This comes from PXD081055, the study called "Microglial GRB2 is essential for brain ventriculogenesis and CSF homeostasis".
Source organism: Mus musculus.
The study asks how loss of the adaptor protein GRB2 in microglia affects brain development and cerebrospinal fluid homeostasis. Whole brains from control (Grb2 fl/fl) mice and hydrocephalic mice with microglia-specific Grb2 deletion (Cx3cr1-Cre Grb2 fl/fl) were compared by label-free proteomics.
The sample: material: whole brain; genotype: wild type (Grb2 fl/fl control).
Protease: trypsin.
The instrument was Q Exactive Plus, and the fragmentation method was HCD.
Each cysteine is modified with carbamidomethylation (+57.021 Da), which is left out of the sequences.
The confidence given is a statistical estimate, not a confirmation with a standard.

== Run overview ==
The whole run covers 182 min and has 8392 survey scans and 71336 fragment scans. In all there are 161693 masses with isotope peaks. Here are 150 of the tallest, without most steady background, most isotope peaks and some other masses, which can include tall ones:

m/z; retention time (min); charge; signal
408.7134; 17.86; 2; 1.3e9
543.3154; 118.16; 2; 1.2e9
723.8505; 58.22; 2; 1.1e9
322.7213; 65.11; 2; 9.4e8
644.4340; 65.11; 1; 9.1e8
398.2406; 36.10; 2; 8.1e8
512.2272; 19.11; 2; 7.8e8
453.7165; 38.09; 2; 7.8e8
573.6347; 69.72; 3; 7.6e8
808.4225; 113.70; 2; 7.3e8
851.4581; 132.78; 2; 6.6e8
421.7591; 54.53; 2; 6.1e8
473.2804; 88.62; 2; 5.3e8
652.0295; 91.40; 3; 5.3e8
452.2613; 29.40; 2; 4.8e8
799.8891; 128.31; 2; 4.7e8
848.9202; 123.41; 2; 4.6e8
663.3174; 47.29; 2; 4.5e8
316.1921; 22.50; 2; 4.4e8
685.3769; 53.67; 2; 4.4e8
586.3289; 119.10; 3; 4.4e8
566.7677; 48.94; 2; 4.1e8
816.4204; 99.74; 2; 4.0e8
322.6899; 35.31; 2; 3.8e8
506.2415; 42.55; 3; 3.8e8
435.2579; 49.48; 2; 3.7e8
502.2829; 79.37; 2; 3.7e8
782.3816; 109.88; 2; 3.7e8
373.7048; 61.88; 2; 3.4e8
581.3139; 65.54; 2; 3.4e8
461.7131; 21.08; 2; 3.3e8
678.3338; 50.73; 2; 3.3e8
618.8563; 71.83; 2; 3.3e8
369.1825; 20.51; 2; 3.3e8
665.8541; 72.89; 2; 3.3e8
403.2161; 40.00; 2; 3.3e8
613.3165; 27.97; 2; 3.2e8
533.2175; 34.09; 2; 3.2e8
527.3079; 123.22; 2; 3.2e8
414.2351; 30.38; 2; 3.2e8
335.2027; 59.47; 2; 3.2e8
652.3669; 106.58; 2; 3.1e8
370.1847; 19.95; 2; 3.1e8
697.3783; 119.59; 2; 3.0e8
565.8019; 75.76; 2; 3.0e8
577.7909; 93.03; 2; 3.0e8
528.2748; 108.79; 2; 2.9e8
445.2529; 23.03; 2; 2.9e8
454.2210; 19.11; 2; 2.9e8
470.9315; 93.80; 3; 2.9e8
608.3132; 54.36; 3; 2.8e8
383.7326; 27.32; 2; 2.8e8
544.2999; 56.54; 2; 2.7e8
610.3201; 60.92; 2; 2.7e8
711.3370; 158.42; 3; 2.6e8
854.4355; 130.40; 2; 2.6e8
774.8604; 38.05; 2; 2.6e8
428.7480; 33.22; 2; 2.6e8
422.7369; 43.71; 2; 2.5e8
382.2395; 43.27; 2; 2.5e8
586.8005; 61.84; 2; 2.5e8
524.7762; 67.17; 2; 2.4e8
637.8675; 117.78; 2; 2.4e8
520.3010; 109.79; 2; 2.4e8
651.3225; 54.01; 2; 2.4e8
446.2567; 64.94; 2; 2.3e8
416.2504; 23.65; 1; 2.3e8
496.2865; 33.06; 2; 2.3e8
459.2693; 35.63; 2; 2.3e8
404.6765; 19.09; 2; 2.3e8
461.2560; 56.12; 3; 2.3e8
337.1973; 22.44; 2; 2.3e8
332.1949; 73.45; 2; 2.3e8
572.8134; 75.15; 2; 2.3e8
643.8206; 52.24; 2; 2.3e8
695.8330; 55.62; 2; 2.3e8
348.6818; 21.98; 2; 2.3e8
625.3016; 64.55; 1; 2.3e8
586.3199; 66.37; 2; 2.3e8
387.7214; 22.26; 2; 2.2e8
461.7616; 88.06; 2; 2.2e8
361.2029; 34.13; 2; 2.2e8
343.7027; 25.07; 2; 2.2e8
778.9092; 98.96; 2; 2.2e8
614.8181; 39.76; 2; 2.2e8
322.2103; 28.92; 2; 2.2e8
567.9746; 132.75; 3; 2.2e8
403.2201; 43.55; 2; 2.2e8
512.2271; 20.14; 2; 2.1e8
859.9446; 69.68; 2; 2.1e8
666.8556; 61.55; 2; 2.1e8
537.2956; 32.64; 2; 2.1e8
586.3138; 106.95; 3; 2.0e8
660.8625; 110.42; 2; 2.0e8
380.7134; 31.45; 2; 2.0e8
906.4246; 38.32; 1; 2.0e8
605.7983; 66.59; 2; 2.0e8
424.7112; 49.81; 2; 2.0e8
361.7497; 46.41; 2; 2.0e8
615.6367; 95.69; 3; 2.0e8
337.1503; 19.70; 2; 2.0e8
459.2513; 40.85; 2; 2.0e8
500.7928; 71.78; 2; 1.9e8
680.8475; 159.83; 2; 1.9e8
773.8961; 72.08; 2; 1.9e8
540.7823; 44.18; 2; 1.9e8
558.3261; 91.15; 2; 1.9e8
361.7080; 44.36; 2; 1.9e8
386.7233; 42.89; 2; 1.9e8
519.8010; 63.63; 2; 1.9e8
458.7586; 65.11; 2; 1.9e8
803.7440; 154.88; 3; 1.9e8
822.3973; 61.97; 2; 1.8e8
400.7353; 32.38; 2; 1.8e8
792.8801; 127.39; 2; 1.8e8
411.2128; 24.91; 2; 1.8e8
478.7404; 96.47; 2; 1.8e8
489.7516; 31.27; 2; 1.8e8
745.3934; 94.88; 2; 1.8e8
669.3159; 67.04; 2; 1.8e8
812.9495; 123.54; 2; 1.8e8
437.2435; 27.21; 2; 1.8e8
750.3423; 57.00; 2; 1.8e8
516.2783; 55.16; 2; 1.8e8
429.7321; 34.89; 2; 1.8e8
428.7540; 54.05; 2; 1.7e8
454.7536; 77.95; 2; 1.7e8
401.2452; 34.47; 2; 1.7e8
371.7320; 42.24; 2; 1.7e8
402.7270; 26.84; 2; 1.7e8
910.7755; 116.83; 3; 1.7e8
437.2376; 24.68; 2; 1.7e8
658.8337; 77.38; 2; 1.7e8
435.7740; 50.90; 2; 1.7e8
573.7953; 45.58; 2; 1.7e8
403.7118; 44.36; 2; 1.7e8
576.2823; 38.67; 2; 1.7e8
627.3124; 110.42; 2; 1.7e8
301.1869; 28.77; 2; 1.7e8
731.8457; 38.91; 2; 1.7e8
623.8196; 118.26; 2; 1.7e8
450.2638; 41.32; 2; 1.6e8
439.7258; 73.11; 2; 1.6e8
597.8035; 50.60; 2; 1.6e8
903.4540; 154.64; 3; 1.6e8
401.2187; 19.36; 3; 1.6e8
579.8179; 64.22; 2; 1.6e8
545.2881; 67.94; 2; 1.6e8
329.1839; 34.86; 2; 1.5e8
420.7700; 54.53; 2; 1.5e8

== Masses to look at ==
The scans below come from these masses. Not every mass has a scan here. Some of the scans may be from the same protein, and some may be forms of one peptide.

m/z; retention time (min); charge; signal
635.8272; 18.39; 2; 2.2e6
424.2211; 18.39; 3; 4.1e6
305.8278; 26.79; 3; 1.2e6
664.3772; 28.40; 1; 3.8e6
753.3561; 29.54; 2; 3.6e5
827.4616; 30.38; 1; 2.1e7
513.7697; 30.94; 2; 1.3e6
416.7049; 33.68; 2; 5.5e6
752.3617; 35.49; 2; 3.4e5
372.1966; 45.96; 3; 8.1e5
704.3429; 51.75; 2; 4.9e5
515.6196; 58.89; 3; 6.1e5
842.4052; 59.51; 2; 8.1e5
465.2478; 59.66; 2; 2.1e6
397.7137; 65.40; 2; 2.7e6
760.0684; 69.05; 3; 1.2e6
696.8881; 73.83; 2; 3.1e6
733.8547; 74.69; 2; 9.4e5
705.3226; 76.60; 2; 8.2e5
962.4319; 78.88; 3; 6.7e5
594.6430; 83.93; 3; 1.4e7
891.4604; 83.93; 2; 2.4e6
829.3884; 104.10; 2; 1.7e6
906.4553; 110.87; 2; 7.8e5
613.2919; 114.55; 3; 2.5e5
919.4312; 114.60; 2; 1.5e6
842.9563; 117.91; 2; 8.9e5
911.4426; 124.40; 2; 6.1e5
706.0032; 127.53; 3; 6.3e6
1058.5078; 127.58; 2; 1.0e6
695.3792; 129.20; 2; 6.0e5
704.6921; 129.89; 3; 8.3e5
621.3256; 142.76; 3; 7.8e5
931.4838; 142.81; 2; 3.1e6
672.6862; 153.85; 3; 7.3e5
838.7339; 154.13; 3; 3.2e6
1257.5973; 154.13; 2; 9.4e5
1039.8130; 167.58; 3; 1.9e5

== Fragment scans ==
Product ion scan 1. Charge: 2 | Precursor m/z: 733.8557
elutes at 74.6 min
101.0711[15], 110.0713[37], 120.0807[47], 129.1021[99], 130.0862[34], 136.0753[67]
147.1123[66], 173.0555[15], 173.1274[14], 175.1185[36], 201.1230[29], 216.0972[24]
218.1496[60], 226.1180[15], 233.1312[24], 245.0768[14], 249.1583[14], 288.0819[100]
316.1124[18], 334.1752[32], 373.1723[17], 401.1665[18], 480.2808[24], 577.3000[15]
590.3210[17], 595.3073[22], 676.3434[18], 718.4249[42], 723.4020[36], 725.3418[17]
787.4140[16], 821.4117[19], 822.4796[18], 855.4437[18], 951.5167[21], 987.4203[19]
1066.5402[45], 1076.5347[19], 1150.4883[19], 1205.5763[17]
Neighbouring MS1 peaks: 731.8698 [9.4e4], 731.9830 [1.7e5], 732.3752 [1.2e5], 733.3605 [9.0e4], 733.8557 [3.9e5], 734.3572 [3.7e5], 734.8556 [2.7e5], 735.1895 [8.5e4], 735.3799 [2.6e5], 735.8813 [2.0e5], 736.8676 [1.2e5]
What it could be: {"N(deam)GDLDEVKDYVAK": "99%"}
Peak identities: 129.10 y1-H2O, 130.09 y1-NH3, 136.08 Y immonium, 147.11 y1, 173.06 b2, 201.12 y2-NH3, 218.15 y2, 245.08 internal-DE, 288.08 b3, 334.18 internal-YVA, 373.17 a4, 401.17 b4, 480.28 y4, 577.30 y5-H2O, 590.32 y10(2+), 595.31 y5, 676.34 y12(2+), 723.40 y6, 725.34 precursor-NH3(2+), 951.52 y8, 987.42 b9, 1066.54 y9, 1150.49 b10

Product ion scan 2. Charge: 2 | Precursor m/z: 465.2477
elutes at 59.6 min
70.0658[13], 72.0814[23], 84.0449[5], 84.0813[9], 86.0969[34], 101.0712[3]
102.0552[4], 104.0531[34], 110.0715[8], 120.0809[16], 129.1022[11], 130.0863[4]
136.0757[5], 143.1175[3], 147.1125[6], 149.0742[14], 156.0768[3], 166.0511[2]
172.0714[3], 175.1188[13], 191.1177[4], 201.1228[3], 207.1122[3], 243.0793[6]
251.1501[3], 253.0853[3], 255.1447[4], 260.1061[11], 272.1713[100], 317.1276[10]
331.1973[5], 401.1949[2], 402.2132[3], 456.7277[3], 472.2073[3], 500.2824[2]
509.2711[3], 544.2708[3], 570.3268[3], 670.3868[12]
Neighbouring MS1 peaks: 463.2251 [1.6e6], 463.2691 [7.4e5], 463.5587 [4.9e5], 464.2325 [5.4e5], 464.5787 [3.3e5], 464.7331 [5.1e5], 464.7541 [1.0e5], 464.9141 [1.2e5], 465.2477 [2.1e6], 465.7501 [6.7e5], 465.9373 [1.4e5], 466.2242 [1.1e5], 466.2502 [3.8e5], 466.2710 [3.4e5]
What it could be: {"MQGILDPR": "95%"}
Peak identities: 70.07 P immonium, 84.04 Q-NH3 immonium, 86.10 L/I immonium, 101.07 Q immonium, 104.05 M immonium, 175.12 y1, 243.08 b2-NH3, 255.14 y2-NH3, 260.11 b2, 272.17 y2, 317.13 b3, 500.28 y4, 670.39 y6

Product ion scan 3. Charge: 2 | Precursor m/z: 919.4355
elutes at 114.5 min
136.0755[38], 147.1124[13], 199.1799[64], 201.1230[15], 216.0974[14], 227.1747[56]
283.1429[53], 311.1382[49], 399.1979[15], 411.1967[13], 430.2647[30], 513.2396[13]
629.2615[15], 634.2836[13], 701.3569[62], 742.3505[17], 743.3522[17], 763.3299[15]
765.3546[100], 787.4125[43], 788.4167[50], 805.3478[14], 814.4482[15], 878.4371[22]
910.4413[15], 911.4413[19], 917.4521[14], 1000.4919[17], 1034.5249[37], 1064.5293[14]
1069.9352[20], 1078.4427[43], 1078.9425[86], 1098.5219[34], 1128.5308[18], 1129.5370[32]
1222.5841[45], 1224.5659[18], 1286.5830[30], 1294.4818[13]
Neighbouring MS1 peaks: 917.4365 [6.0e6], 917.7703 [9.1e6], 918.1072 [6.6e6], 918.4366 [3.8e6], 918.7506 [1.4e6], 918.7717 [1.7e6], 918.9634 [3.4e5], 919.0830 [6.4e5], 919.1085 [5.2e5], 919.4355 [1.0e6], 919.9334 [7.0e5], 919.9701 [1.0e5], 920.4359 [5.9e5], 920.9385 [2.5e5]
What it could be: {"YFLQGMGYIPSASM(ox)TR": "90%"}
Peak identities: 136.08 Y immonium, 283.14 a2, 311.14 b2, 701.36 y7-CH4SO, 765.35 y7, 878.44 y8, 1034.52 y10-CH4SO, 1098.52 y10, 1222.58 y12-CH4SO, 1286.58 y12

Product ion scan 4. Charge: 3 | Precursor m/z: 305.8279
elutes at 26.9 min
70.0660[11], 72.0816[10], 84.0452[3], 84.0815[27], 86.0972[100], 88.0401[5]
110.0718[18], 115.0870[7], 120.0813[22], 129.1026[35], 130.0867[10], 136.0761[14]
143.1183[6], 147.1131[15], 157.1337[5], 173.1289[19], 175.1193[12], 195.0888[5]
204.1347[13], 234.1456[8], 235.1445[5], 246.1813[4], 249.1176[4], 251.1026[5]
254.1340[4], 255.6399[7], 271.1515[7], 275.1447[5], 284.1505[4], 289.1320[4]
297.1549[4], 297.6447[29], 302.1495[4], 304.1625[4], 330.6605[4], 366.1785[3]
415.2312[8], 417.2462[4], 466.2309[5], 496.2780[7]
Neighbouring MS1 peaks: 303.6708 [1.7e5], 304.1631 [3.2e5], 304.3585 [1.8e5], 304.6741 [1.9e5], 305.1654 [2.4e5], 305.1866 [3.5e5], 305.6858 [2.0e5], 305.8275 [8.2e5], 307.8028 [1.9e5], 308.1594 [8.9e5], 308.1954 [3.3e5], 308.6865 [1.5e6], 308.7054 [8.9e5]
What it could be: {"LAAGHFDGK": "99%"}
Peak identities: 84.08 K-NH3 immonium, 86.10 L/I immonium, 88.04 D immonium, 110.07 H immonium, 120.08 F immonium, 129.10 y1-H2O, 130.09 y1-NH3, 147.11 y1, 157.13 a2, 195.09 internal-GH, 204.13 y2, 302.15 y5(2+), 330.66 y6(2+), 366.18 y7(2+), 466.23 y4

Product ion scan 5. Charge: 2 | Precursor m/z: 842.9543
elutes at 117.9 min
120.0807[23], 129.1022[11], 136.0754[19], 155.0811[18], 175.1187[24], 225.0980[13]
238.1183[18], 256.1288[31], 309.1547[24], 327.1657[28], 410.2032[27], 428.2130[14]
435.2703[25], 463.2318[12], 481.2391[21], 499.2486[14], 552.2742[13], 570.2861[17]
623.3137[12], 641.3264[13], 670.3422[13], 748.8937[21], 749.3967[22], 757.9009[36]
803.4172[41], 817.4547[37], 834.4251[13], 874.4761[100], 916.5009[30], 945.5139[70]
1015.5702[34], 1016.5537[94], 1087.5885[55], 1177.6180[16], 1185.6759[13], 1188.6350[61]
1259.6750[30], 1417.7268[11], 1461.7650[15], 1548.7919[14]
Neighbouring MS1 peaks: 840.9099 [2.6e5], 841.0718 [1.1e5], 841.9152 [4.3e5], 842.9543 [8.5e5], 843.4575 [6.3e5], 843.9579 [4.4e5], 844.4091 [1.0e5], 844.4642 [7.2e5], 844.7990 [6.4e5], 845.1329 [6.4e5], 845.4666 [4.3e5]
What it could be: {"VAPGTATAAAGPVADLFR": "99%"}
Peak identities: 120.08 F immonium, 155.08 internal-PG, 175.12 y1, 238.12 internal-PGT-H2O, 256.13 internal-PGT, 327.17 internal-APGT, 428.21 internal-PGTAT, 435.27 y3, 499.25 internal-PGTATA, 748.89 y16-H2O(2+), 749.40 y16-H2O(2+) M+1, 757.90 y16(2+), 817.45 y7, 874.48 y8, 945.51 y9, 1016.55 y10, 1087.59 y11, 1188.64 y12, 1259.68 y13

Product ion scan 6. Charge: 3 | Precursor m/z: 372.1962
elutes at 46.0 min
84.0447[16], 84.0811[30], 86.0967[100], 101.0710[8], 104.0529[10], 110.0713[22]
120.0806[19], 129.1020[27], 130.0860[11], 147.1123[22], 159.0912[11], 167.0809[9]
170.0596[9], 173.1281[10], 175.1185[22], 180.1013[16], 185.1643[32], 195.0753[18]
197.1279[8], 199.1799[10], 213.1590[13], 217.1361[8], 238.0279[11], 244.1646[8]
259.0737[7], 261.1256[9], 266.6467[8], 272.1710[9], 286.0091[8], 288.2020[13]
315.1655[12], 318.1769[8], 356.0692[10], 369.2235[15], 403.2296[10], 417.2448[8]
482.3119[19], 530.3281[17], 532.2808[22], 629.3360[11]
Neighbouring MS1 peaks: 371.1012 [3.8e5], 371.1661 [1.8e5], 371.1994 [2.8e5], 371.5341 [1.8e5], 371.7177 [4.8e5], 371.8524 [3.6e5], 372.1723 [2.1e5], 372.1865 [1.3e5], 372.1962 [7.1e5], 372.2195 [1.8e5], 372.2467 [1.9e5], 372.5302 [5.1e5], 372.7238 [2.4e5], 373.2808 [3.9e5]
What it could be: {"QM(ox)MLIHTPK": "75%", "QMM(ox)LIHTPK": "15%"}
Same sequence; the site is what is uncertain.
Peak identities (first sequence): 84.04 Q-NH3 immonium, 84.08 K-NH3 immonium, 86.10 L/I immonium, 101.07 a1, 104.05 M immonium, 110.07 H immonium, 129.10 y1-H2O, 130.09 y1-NH3, 147.11 y1, 244.16 y2, 259.07 b2-NH3

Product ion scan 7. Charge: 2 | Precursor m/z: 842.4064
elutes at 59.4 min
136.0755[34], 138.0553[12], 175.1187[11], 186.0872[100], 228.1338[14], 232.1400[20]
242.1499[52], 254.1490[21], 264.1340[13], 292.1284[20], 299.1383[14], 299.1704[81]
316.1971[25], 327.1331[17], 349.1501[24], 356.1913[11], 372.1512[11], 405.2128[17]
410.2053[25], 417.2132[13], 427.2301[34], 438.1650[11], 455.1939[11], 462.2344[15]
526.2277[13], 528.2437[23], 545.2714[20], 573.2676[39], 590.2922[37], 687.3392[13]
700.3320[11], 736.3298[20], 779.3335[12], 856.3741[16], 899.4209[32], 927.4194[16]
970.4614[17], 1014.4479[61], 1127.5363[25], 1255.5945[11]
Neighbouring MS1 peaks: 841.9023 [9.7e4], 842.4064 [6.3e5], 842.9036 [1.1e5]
What it could be: {"IANEQISASSTFSDGR with an M+1 precursor": "90%"}
Peak identities: 175.12 y1, 232.14 y2, 299.17 b3, 372.15 internal-NEQ, 410.21 b4-H2O, 856.37 y8, 927.42 y9, 1014.45 y10, 1127.54 y11, 1255.59 y12

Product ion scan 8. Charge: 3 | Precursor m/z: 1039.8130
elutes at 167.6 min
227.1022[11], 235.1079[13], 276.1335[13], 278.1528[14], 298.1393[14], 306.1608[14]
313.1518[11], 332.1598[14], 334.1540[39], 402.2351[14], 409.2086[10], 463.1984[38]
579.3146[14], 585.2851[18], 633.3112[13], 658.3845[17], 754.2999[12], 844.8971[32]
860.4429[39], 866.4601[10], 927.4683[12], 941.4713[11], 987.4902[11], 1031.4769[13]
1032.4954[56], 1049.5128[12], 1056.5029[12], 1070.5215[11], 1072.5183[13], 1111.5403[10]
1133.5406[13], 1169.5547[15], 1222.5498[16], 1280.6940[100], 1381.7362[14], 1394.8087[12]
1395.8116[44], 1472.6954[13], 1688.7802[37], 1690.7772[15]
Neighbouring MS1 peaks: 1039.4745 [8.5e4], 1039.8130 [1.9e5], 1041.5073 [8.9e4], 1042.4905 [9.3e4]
What it could be: none found

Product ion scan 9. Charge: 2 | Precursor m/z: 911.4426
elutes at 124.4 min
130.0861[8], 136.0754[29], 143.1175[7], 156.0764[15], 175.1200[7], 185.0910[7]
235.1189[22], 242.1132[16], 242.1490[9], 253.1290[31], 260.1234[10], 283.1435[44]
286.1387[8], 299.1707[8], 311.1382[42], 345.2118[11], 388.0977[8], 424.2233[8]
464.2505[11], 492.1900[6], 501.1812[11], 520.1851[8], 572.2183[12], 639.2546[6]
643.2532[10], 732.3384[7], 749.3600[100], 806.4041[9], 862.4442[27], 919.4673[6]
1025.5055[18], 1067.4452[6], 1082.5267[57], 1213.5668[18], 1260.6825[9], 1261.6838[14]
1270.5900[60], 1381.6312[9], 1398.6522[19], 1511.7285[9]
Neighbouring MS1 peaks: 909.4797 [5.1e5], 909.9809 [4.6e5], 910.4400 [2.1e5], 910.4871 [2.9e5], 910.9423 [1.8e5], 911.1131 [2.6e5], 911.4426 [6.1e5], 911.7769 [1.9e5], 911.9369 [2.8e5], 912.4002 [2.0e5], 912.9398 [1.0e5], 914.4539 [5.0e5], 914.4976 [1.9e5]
Compared with scan 3, this peptide measures about 15.99 Da lighter. Recurring here: scan 3's b2. Moved by the same mass: scan 3's y7 to 749.36, y8 to 862.44, y10 to 1082.53, y12 to 1270.59.
What it could be: {"YFLQGMGYIPSASMTR": "90%"}
Peak identities: 136.08 Y immonium, 175.12 y1, 185.09 internal-PS, 242.15 internal-LQ, 283.14 a2, 299.17 internal-LQG, 311.14 b2, 424.22 b3, 732.34 y7-NH3, 749.36 y7, 862.44 y8, 1025.51 y9, 1082.53 y10, 1213.57 y11, 1270.59 y12, 1381.63 y13-NH3, 1398.65 y13, 1511.73 y14

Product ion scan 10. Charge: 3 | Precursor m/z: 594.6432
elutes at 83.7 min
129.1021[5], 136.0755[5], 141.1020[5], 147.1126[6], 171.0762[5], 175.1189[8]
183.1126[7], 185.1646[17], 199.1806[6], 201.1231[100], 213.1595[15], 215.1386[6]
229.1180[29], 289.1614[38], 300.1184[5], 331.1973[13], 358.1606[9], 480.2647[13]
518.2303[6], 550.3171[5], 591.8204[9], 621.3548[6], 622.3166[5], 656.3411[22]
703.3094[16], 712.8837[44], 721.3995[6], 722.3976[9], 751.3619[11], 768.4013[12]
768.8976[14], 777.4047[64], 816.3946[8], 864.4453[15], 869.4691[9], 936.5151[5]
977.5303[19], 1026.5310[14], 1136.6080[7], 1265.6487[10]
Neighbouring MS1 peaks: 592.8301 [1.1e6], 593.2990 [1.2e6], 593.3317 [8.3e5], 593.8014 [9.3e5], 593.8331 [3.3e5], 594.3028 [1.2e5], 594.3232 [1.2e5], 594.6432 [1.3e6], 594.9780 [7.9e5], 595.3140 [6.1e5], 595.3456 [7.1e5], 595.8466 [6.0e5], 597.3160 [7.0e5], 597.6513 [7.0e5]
What it could be: {"DLEIERPILGQNDNR": "99%"}
Peak identities: 175.12 y1, 201.12 a2, 229.12 b2, 289.16 y2, 358.16 b3, 518.23 y4, 591.82 y10(2+), 656.34 y11(2+), 703.31 y6, 712.88 y12(2+), 768.40 y13-H2O(2+), 768.90 y13-NH3(2+), 777.40 y13(2+), 816.39 y7, 1026.53 y9

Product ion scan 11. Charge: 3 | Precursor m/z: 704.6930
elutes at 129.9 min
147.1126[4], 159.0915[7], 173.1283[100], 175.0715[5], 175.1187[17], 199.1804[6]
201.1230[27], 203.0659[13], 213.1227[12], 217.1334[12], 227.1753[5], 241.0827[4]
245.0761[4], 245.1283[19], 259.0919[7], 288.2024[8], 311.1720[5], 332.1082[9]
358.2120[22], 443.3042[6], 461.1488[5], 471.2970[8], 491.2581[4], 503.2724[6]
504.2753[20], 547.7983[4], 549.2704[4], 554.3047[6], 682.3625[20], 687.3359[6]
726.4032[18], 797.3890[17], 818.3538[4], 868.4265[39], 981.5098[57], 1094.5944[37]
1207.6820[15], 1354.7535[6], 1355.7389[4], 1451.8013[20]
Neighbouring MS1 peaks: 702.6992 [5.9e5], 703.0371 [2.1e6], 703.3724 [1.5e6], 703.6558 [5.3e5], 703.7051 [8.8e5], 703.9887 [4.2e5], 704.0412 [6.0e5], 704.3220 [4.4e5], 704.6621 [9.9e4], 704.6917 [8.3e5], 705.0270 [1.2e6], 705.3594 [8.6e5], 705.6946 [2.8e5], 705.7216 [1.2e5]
What it could be: {"SLSDEEPFLILADQHEIR": "99%"}
Peak identities: 173.13 a2, 175.07 internal-SD-CO, 175.12 y1, 199.18 internal-LI-CO, 201.12 b2, 203.07 internal-SD, 217.13 internal-PF-CO, 227.18 internal-LI, 241.08 internal-EE-H2O, 245.08 internal-DE, 245.13 internal-PF, 259.09 internal-EE, 288.20 y2, 332.11 internal-SDE, 358.21 internal-PFL, 461.15 internal-SDEE, 471.30 internal-PFLI, 491.26 y8(2+), 547.80 y9(2+), 554.30 y4, 682.36 y5, 726.40 y12(2+), 797.39 y6, 868.43 y7, 981.51 y8, 1094.59 y9, 1207.68 y10, 1354.75 y11, 1451.80 y12

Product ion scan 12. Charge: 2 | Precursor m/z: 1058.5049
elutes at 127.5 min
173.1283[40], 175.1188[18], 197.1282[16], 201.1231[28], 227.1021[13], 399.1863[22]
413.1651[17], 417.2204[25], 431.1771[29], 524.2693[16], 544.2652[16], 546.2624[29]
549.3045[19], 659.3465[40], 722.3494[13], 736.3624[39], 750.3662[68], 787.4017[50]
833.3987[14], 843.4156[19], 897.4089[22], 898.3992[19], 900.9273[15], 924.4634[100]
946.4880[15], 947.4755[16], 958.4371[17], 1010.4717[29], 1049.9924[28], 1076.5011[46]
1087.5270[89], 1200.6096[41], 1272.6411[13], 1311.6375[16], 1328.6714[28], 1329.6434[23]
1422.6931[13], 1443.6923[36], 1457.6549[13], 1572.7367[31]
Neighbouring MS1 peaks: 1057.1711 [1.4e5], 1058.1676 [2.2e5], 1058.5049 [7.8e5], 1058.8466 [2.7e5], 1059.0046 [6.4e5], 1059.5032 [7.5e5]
What it could be: {"SIDDLEDQLYHQLEQNR": "99%"}
Peak identities: 173.13 a2, 175.12 y1, 201.12 b2, 413.17 b4-H2O, 417.22 y3, 431.18 b4, 544.27 b5, 546.26 y4, 659.35 y5, 722.35 y11(2+), 787.40 y6, 843.42 y13(2+), 900.93 y14(2+), 924.46 y7, 958.44 y15(2+), 1049.99 precursor-NH3(2+), 1087.53 y8, 1200.61 y9, 1311.64 y10-NH3, 1328.67 y10, 1443.69 y11, 1457.65 b12, 1572.74 y12

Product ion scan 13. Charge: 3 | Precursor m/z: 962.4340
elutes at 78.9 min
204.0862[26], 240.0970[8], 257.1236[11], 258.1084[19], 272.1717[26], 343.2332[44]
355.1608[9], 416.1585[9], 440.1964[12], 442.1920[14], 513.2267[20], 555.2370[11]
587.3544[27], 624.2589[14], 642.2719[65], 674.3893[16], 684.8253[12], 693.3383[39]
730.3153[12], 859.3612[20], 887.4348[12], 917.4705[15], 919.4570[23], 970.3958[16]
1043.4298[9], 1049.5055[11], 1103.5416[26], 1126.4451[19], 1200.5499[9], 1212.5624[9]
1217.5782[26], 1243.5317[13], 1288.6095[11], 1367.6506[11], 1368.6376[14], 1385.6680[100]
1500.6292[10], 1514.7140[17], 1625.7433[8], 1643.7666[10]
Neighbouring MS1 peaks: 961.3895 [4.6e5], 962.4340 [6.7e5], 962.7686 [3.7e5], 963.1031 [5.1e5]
What it could be: {"SPQEAEPCASSVQEPANGEDQSPFPVK": "99%"}
Peak identities: 240.10 internal-QE-H2O, 258.11 internal-QE, 343.23 y3, 355.16 internal-PQE, 416.16 internal-PCAS, 442.19 b4, 513.23 b5, 555.24 internal-PQEAE, 587.35 y5, 624.26 b6-H2O, 642.27 b6, 674.39 y6, 684.83 y13-NH3(2+), 693.34 y13(2+), 917.47 y8, 970.40 b9, 1103.54 y10, 1126.45 b11-H2O, 1200.55 y11-NH3, 1217.58 y11, 1243.53 b12, 1288.61 y12, 1367.65 y13-H2O, 1368.64 y13-NH3, 1385.67 y13, 1500.63 b14, 1514.71 y14, 1625.74 y15-NH3

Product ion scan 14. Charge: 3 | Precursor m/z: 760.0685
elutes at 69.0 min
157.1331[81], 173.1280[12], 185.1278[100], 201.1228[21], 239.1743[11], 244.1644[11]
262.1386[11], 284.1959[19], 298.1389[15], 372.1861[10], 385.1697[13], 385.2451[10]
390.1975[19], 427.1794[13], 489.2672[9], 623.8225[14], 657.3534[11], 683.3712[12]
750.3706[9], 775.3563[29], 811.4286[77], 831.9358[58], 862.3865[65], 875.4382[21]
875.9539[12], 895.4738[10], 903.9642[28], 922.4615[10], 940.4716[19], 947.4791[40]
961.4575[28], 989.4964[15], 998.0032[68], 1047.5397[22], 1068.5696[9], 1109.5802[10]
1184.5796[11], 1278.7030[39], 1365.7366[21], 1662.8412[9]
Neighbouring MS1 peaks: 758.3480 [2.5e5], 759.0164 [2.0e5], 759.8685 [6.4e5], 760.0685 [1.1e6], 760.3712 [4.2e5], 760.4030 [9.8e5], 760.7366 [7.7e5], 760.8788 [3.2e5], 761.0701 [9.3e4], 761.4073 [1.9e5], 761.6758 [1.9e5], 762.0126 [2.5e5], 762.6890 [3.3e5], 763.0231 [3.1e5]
What it could be: {"ALVTSGSPAESPLKEPGPAVQDK": "99%"}
Peak identities: 157.13 a2, 173.13 internal-VT-CO, 185.13 b2, 201.12 internal-VT, 262.14 y2, 284.20 b3, 298.14 internal-PAE, 372.19 y3-H2O, 385.17 internal-SPAE, 385.25 b4, 390.20 y3, 489.27 y4, 657.35 y6, 683.37 y13(2+), 811.43 y8, 831.94 y16(2+), 895.47 b19(2+), 903.96 y18(2+), 922.46 y9-H2O, 940.47 y9, 947.48 y19(2+), 989.50 y20-NH3(2+), 998.00 y20(2+), 1047.54 y21(2+), 1068.57 y10, 1278.70 y12, 1365.74 y13

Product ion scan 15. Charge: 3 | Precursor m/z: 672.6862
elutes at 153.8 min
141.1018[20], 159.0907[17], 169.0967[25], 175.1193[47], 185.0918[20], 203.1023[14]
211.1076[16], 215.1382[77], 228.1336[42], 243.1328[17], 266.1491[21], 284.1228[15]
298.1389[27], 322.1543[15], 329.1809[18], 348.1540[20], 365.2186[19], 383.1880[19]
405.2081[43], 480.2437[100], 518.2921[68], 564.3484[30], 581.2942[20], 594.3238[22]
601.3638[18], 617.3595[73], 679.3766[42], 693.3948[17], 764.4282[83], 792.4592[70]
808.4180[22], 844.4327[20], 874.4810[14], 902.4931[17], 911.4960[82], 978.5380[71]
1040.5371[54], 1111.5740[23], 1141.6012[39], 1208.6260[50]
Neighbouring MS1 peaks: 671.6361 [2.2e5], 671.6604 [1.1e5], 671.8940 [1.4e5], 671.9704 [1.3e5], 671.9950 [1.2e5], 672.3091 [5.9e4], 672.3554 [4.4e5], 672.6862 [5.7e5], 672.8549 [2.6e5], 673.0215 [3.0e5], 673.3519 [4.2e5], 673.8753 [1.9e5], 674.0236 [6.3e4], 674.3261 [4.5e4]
What it could be: {"VQTPPAVDPAEFFVLTER": "99%"}
Peak identities: 141.10 internal-PA-CO, 169.10 internal-PA, 175.12 y1, 211.11 b2-NH3, 215.14 internal-LT, 228.13 b2, 266.15 internal-PPA, 284.12 internal-DPA, 298.14 internal-PAE, 329.18 b3, 348.15 internal-AEF, 365.22 internal-PPAV, 405.21 y3, 480.24 internal-PPAVD, 518.29 y4, 594.32 b6, 617.36 y5, 693.39 b7, 764.43 y6, 808.42 b8, 844.43 y15(2+), 911.50 y7, 1040.54 y8, 1111.57 y9, 1208.63 y10
Another precursor seems to contribute: TTYWIDYILR, 2+, precursor 672.35. Ions: 203.10 b2, 564.35 y4, 679.38 y5, 792.46 y6, 978.54 y7, 1141.60 y8

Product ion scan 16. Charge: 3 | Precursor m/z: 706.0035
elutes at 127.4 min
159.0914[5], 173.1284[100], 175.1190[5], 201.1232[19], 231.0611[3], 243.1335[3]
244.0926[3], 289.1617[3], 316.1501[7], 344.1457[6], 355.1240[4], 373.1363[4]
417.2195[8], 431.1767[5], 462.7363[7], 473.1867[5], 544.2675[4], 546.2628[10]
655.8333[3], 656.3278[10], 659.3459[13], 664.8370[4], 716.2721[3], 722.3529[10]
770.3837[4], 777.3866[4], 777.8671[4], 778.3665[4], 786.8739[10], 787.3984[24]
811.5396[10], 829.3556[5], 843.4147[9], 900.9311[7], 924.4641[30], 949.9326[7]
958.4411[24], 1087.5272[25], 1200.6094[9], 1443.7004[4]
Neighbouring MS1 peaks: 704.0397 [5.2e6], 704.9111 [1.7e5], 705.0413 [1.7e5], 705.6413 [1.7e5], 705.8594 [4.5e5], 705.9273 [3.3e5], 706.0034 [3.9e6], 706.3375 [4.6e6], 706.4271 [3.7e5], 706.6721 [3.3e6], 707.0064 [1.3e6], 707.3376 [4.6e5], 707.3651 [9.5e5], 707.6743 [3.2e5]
The same neutral mass as scan 12, at another charge and at about the same time. Shared peaks include that scan's y7, y8, y9, y11, y11(2+), y13(2+), y14(2+) and y15(2+).
What it could be: {"SIDDLEDQLYHQLEQNR": "99%"}
Peak identities: 173.13 a2, 175.12 y1, 201.12 b2, 231.06 internal-DD, 243.13 internal-LE, 244.09 internal-DQ, 289.16 y2, 316.15 b3, 344.15 internal-IDD, 355.12 internal-EDQ-H2O, 373.14 internal-EDQ, 417.22 y3, 431.18 b4, 462.74 y7(2+), 473.19 internal-DDLE, 546.26 y4, 655.83 y10-H2O(2+), 656.33 y10-NH3(2+), 659.35 y5, 664.84 y10(2+), 722.35 y11(2+), 770.38 y6-NH3, 777.87 y12-H2O(2+), 778.37 y12-NH3(2+), 786.87 y12(2+), 787.40 y6, 843.41 y13(2+), 900.93 y14(2+), 924.46 y7, 949.93 y15-NH3(2+), 958.44 y15(2+), 1087.53 y8, 1200.61 y9, 1443.70 y11

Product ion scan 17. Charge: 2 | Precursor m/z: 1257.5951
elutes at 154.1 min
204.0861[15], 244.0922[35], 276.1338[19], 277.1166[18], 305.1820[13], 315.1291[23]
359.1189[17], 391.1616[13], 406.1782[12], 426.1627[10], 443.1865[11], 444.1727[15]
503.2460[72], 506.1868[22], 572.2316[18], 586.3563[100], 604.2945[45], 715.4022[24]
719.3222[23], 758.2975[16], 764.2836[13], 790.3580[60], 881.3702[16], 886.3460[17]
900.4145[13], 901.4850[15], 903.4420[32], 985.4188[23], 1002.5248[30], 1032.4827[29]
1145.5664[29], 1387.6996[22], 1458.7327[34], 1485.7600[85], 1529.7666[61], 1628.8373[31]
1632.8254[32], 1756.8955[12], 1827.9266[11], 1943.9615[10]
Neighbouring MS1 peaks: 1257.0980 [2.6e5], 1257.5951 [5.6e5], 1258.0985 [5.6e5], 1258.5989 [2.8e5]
What it could be: {"DQAQEDAQVAAEILEIADTPSGDK": "99%"}
Peak identities: 244.09 b2, 315.13 b3, 426.16 b4-NH3, 443.19 b4, 444.17 internal-AQED, 503.25 y5, 572.23 b5, 604.29 y6, 719.32 y7, 758.30 b7, 790.36 y8, 886.35 b8, 903.44 y9, 985.42 b9, 1032.48 y10, 1145.57 y11, 1387.70 y13, 1458.73 y14, 1529.77 y15, 1628.84 y16, 1756.90 y17, 1827.93 y18

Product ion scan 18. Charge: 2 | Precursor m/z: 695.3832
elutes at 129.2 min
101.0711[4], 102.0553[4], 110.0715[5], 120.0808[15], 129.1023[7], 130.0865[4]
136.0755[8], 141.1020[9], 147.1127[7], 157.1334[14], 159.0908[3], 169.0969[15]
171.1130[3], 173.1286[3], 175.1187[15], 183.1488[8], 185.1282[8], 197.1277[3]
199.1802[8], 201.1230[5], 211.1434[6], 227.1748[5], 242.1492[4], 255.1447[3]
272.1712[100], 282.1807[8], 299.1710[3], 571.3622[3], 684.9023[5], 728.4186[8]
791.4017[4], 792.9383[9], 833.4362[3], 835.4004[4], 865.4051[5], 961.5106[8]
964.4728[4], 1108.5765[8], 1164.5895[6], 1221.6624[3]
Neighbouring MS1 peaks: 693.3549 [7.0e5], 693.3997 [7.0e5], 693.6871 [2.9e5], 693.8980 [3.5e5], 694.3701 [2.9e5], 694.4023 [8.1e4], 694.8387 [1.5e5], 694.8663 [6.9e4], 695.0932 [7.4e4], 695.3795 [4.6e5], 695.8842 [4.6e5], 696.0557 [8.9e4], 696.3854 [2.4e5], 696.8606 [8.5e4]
What it could be: {"APLFGLQIYDPR": "99%"}
Peak identities: 101.07 Q immonium, 120.08 F immonium, 136.08 Y immonium, 141.10 a2, 169.10 b2, 171.11 internal-GL, 175.12 y1, 183.15 internal-PL-CO, 211.14 internal-PL, 242.15 internal-LQ, 255.14 y2-NH3, 272.17 y2, 282.18 b3, 299.17 internal-GLQ, 791.40 y6, 961.51 y8, 1108.58 y9, 1221.66 y10

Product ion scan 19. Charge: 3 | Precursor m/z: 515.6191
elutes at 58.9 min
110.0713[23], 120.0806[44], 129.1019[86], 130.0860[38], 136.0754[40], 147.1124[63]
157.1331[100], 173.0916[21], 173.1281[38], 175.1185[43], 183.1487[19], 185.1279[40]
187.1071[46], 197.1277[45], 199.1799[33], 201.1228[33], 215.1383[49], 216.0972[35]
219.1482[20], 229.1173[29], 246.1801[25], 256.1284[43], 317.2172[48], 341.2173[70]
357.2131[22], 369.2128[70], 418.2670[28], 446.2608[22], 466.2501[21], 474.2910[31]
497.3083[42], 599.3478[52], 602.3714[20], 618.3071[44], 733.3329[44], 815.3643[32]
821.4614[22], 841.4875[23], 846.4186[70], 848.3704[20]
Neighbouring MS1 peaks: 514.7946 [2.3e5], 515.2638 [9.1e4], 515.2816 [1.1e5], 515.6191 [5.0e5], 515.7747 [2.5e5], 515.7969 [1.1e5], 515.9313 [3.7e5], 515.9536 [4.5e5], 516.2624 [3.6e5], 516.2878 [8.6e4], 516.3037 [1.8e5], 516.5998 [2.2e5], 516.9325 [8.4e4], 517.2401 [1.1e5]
What it could be: {"EISQFVNKPNLQK": "90%"}
Peak identities: 120.08 F immonium, 129.10 y1-H2O, 130.09 y1-NH3, 147.11 y1, 215.14 a2, 599.35 y5, 841.49 y7

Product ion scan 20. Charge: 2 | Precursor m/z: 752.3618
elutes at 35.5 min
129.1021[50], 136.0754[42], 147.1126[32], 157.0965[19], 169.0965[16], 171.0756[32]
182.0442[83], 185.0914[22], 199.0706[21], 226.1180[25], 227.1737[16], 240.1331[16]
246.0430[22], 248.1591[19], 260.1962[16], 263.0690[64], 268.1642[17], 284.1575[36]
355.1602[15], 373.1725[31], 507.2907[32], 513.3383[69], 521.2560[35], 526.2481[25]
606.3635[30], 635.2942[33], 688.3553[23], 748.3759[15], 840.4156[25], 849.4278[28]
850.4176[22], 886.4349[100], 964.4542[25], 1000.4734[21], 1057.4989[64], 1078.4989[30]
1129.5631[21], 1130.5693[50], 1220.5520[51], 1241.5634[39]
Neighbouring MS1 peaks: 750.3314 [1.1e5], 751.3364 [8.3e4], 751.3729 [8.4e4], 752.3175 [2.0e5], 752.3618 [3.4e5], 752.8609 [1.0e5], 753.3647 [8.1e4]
What it could be: {"SPVYGNPQETAQGR": "90%"}
Peak identities: 136.08 Y immonium, 157.10 a2, 185.09 b2, 284.16 b3, 355.16 internal-PQE, 886.43 y8, 1000.47 y9, 1057.50 y10, 1220.55 y11

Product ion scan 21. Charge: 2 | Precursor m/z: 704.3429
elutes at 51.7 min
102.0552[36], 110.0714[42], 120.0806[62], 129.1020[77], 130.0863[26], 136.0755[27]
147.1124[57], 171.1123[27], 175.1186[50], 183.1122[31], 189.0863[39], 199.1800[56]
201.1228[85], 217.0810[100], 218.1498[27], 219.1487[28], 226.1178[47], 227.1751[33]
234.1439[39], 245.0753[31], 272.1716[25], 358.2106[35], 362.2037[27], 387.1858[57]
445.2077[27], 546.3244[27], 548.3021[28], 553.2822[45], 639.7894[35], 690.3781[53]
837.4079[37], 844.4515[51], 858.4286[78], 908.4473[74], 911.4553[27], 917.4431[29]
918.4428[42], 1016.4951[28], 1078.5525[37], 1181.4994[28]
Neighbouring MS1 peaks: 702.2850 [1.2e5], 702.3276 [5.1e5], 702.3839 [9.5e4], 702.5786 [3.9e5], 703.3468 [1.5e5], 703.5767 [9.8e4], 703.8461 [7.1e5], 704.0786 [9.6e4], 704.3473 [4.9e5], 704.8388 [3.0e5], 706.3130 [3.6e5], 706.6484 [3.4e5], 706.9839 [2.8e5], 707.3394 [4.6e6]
What it could be: {"LLESEAM(ox)NESLR": "60%"}
Peak identities: 102.06 E immonium, 175.12 y1, 199.18 a2, 227.18 b2, 358.21 y3-NH3, 1181.50 y10
Another precursor seems to contribute: SEIGIAM(ox)GSGTAVAK, 2+, precursor 704.36. Ions: 147.11 y1, 217.08 b2, 218.15 y2, 387.19 b4, 546.32 y6, 690.38 y8, 837.41 y9, 908.45 y10, 1078.55 y12

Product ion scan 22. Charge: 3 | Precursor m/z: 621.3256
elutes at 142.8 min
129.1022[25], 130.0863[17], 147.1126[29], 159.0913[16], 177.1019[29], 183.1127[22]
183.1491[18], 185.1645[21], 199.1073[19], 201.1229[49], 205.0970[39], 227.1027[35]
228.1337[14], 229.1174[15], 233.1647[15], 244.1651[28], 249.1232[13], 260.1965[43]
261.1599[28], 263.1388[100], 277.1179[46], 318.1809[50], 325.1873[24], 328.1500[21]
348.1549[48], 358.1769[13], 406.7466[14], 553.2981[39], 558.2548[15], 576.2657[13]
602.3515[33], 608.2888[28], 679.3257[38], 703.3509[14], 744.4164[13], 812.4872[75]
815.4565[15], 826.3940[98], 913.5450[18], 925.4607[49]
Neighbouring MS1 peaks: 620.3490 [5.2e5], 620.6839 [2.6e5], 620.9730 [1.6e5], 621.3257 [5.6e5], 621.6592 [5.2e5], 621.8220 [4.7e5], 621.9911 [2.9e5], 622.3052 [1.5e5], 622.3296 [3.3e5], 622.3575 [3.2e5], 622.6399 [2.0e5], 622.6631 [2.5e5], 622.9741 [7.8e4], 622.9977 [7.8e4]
What it could be: {"EVFEAFPETPINIDIK": "90%"}
Peak identities: 129.10 y1-H2O, 130.09 y1-NH3, 147.11 y1, 201.12 a2, 229.12 b2, 260.20 y2, 325.19 internal-PIN, 328.15 internal-PET, 348.15 internal-FEA, 358.18 b3-H2O, 406.75 y7(2+), 553.30 internal-PINID, 558.25 b5-H2O, 576.27 b5, 602.35 y5, 812.49 y7
Another precursor seems to contribute: GFLVFAGCLMK, 2+, precursor 621.82. Ions: 205.10 b2, 318.18 b3, 608.29 y5, 679.33 y6, 826.39 y7, 925.46 y8

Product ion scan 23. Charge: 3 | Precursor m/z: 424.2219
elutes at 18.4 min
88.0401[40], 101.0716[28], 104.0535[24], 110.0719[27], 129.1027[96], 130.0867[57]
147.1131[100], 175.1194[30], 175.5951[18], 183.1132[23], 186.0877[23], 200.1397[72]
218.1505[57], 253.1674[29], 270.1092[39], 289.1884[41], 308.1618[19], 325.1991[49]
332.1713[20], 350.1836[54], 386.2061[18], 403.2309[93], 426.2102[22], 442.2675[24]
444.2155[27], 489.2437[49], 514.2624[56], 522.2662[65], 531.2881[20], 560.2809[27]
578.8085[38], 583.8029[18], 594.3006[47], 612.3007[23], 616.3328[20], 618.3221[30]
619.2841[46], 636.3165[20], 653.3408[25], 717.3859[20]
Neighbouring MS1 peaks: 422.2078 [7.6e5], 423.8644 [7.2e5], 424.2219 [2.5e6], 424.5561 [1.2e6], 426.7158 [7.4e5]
What it could be: {"NLRPGDSQNAAK": "99%"}
Peak identities: 88.04 D immonium, 101.07 Q immonium, 129.10 y1-H2O, 130.09 y1-NH3, 147.11 y1, 186.09 internal-NA, 200.14 a2, 218.15 y2, 270.11 internal-PGD, 289.19 y3, 386.21 y4-NH3, 403.23 y4, 426.21 internal-RPGD, 444.22 y9(2+), 514.26 y5-NH3, 522.27 y10(2+), 531.29 y5, 578.81 y11(2+), 618.32 y6, 636.32 b6-NH3, 653.34 b6

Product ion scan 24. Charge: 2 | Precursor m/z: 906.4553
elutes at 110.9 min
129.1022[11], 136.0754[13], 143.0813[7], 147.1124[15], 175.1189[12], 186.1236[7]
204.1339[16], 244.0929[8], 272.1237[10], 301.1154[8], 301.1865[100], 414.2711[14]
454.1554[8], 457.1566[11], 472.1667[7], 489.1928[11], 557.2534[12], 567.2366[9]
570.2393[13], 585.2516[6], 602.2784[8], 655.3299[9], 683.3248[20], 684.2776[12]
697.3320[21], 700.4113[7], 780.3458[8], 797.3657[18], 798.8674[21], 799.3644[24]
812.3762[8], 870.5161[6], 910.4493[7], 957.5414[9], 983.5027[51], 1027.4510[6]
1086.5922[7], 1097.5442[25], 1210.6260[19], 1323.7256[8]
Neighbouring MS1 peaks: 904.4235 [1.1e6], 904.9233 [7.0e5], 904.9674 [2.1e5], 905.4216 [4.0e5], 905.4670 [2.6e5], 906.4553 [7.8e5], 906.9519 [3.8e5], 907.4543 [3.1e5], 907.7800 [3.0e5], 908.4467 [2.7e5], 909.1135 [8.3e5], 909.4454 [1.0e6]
What it could be: {"STGNELLNPEDDLLPGK": "99%"}
Peak identities: 129.10 y1-H2O, 147.11 y1, 186.12 y2-H2O, 204.13 y2, 244.09 internal-NE, 301.12 internal-GNE, 301.19 y3, 414.27 y4, 457.16 internal-PEDD, 472.17 b5-NH3, 489.19 b5, 570.24 internal-PEDDL, 585.25 b6-NH3, 602.28 b6, 683.32 internal-PEDDLL, 812.38 b8-NH3, 983.50 y9, 1097.54 y10, 1210.63 y11

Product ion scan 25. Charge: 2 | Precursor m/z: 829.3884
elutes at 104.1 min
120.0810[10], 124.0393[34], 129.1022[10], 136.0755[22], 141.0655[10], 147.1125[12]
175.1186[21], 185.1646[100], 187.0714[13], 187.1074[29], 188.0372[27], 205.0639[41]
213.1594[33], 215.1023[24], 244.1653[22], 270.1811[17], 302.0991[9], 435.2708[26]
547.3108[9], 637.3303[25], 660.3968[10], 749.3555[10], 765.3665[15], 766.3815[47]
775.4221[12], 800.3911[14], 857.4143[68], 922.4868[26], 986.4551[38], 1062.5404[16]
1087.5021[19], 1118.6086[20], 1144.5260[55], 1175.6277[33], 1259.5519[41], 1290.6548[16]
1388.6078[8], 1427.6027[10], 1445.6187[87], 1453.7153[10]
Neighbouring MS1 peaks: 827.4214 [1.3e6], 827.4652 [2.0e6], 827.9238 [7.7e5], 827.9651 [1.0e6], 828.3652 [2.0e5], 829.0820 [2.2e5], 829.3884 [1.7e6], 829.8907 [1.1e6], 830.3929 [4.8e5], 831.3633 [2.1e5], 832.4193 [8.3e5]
What it could be: {"VIGEDGTEGYSDLFR": "99%"}
Peak identities: 120.08 F immonium, 136.08 Y immonium, 175.12 y1, 185.16 a2, 187.07 internal-GE, 213.16 b2, 270.18 b3, 302.10 internal-GED, 435.27 y3, 637.33 y5, 800.39 y6, 857.41 y7, 986.46 y8, 1087.50 y9, 1144.53 y10, 1259.55 y11, 1427.60 y13-H2O, 1445.62 y13
Another precursor seems to contribute: GM(ox)YDGPVFDLTTTPK, 2+, precursor 829.39. Ions: 147.11 y1, 205.06 b2, 244.17 y2, 547.31 y5, 775.42 y7, 922.49 y8, 1118.61 y10, 1175.63 y11, 1290.65 y12, 1453.72 y13

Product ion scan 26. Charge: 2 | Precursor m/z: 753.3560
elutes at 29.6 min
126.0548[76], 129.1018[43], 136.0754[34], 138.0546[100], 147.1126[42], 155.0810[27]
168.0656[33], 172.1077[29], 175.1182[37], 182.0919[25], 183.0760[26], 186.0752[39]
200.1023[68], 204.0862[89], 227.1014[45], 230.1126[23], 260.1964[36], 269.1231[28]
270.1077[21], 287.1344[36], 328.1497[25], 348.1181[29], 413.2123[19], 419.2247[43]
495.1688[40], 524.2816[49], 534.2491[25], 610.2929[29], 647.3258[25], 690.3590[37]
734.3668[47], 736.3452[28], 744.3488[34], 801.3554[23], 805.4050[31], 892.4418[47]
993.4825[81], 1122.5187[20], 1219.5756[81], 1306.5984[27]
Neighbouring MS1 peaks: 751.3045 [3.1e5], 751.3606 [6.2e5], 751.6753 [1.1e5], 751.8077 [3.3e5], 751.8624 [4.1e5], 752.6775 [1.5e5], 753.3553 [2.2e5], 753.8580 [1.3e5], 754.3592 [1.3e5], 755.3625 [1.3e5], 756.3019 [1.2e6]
What it could be: {"QASPETSASLDGSQK": "99%"}
Peak identities: 129.10 y1-H2O, 147.11 y1, 172.11 a2, 182.09 b2-H2O, 183.08 b2-NH3, 200.10 b2, 227.10 internal-PE, 269.12 b3-H2O, 270.11 b3-NH3, 287.13 b3, 328.15 internal-PET, 419.22 y4, 534.25 y5, 610.29 y12(2+), 734.37 y7, 744.35 precursor-H2O(2+), 805.41 y8, 892.44 y9, 993.48 y10, 1122.52 y11, 1219.58 y12, 1306.60 y13

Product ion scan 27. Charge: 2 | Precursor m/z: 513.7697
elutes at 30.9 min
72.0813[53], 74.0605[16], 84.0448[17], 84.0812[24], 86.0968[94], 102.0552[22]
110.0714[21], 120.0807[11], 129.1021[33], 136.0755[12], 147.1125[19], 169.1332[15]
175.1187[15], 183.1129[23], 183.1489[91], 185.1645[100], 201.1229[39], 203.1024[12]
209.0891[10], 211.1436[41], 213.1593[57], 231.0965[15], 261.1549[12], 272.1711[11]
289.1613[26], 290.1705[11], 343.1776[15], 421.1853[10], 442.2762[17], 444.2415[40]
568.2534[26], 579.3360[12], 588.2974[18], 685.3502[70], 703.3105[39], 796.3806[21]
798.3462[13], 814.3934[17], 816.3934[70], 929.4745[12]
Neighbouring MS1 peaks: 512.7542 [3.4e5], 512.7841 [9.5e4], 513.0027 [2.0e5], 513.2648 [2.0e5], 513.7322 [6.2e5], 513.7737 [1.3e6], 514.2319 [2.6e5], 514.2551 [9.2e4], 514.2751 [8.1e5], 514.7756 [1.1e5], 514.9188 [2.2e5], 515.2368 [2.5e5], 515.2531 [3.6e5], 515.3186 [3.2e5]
Against scan 10, the neutral mass is about 755.38 Da lighter. Recurring here: scan 10's y1, y2, y6 and y7.
What it could be: {"PILGQNDNR": "99%"}
Peak identities: 84.04 Q-NH3 immonium, 86.10 L/I immonium, 175.12 y1, 183.15 a2, 211.14 b2, 289.16 y2, 703.31 y6, 816.39 y7, 929.47 y8

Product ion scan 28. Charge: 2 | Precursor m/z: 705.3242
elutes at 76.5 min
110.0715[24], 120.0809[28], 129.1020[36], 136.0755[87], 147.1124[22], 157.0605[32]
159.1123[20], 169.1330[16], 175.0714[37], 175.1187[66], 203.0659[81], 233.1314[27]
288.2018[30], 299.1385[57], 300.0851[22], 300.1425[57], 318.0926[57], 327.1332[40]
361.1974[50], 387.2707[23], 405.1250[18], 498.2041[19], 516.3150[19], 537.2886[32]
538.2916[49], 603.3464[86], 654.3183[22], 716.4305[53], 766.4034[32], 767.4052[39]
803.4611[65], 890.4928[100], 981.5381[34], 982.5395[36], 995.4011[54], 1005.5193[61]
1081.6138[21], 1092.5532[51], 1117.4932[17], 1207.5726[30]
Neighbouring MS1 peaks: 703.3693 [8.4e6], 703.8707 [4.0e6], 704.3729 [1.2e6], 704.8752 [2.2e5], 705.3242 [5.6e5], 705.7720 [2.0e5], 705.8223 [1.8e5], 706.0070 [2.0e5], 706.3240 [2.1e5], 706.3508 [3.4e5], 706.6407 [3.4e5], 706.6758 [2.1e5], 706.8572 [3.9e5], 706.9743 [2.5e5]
What it could be: {"SDDSDSSLSEVLR": "99%"}
Peak identities: 175.07 a2, 175.12 y1, 203.07 b2, 288.20 y2, 300.09 b3-H2O, 318.09 b3, 387.27 y3, 405.13 b4, 516.32 y4, 603.35 y5, 716.43 y6, 803.46 y7, 890.49 y8, 1005.52 y9, 1092.55 y10, 1207.57 y11

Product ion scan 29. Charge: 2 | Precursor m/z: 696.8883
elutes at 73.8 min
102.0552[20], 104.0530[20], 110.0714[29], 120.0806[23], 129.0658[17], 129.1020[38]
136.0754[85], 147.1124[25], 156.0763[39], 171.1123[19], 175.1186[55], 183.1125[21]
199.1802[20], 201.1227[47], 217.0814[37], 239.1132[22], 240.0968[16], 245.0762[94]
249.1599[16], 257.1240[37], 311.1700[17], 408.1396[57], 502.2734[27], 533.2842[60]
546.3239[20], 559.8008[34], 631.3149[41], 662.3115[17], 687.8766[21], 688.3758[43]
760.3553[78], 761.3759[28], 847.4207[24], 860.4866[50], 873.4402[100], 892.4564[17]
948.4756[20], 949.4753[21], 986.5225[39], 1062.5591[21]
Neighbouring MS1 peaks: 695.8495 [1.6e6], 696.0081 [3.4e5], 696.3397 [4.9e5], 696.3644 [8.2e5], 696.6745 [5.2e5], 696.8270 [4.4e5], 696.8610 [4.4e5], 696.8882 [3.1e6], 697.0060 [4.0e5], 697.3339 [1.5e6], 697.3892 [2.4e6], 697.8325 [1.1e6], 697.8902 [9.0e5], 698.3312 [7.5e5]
What it could be: no reliable match

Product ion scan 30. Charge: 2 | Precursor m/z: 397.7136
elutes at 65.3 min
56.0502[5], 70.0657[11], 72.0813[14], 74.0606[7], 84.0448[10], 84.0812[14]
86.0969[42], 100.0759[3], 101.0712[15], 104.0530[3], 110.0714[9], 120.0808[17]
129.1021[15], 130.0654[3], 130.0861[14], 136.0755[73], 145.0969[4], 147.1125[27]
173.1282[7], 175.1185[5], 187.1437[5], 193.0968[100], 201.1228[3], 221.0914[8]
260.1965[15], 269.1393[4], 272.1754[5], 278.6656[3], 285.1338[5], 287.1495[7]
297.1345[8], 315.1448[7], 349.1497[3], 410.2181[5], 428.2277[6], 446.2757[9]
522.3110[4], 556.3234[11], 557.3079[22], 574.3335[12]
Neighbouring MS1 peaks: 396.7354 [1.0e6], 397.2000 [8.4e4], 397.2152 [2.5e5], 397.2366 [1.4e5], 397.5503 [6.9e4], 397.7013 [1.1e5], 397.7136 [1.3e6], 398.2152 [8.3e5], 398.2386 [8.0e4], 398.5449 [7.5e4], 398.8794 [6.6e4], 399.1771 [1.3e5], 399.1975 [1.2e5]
What it could be: unknown

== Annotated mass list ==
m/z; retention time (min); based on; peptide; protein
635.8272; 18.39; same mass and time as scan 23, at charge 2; NLRPGDSQNAAK; Irgq
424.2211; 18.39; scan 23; NLRPGDSQNAAK; Irgq
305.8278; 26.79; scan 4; LAAGHFDGK; Nmral1
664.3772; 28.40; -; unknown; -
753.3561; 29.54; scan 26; QASPETSASLDGSQK; Golgb1
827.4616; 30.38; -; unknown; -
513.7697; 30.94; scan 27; PILGQNDNR; Ndrg3
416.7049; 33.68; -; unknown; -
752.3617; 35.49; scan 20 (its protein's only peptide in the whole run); SPVYGNPQETAQGR; Snx25 (rests on one peptide)
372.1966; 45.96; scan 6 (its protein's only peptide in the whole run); QM(ox)MLIHTPK (site uncertain); Mtatp6 (rests on one peptide)
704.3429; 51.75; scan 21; LLESEAM(ox)NESLR (uncertain); Kif21b, if the peptide is right
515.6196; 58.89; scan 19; EISQFVNKPNLQK; Golgb1
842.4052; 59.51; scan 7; IANEQISASSTFSDGR with an M+1 precursor; -
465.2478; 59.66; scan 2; MQGILDPR; Gphn
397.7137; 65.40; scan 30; unknown; -
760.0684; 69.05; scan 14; ALVTSGSPAESPLKEPGPAVQDK; Cracdl
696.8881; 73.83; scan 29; unknown; -
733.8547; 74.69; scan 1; N(deam)GDLDEVKDYVAK; Mtpn
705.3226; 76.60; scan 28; SDDSDSSLSEVLR; Kif21b
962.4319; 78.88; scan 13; SPQEAEPCASSVQEPANGEDQSPFPVK; Cracdl
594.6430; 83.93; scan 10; DLEIERPILGQNDNR; Ndrg3
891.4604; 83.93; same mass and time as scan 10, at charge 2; DLEIERPILGQNDNR; Ndrg3
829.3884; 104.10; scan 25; VIGEDGTEGYSDLFR; Kif21b
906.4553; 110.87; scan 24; STGNELLNPEDDLLPGK; Gphn
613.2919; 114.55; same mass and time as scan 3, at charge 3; YFLQGMGYIPSASM(ox)TR; Ndrg3
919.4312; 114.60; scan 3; YFLQGMGYIPSASM(ox)TR; Ndrg3
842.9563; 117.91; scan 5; VAPGTATAAAGPVADLFR; Reps2
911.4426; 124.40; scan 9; YFLQGMGYIPSASMTR; Ndrg3
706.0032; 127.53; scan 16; SIDDLEDQLYHQLEQNR; Tpm1
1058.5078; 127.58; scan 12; SIDDLEDQLYHQLEQNR; Tpm1
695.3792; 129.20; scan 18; APLFGLQIYDPR; Lrp1b
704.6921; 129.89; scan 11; SLSDEEPFLILADQHEIR; Lrp1b
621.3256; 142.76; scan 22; EVFEAFPETPINIDIK; Gdpd1
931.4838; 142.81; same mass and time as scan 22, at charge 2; EVFEAFPETPINIDIK; Gdpd1
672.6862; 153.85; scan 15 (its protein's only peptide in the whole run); VQTPPAVDPAEFFVLTER; Mrps26 (rests on one peptide)
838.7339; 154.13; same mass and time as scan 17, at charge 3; DQAQEDAQVAAEILEIADTPSGDK; Anxa6
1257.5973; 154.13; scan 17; DQAQEDAQVAAEILEIADTPSGDK; Anxa6
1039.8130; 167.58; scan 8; unknown; -

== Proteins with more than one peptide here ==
- Scans 2 and 24: 2 peptides of Gephyrin (Gphn, Q8BUV3). These scans cover residues 538-554 and 679-686 of its 769 residues.
- Scans 3, 9, 10 and 27: 3 peptides of Protein NDRG3 (Ndrg3, Q9QYF9). These scans cover residues 234-248 and 308-323 of its 375 residues.
- Scans 11 and 18: 2 peptides of Low-density lipoprotein receptor-related protein 1B (Lrp1b, Q9JI18). These scans cover residues 779-790 and 3009-3026 of its 4599 residues.
- Scans 13 and 14: 2 peptides of Capping protein inhibiting regulator of actin like (Cracdl, E9Q3M9). These scans cover residues 724-746 and 867-893 of its 1175 residues.
- Scans 19 and 26: 2 peptides of Golgb1 protein (Golgb1, B2RWW2). These scans cover residues 441-453 and 2987-3001 of its 3238 residues.
- Scans 25 and 28: 2 peptides of Kinesin-like protein KIF21B (Kif21b, Q9QXL1). These scans cover residues 409-423 and 1271-1283 of its 1668 residues. Scan 21 may belong here too.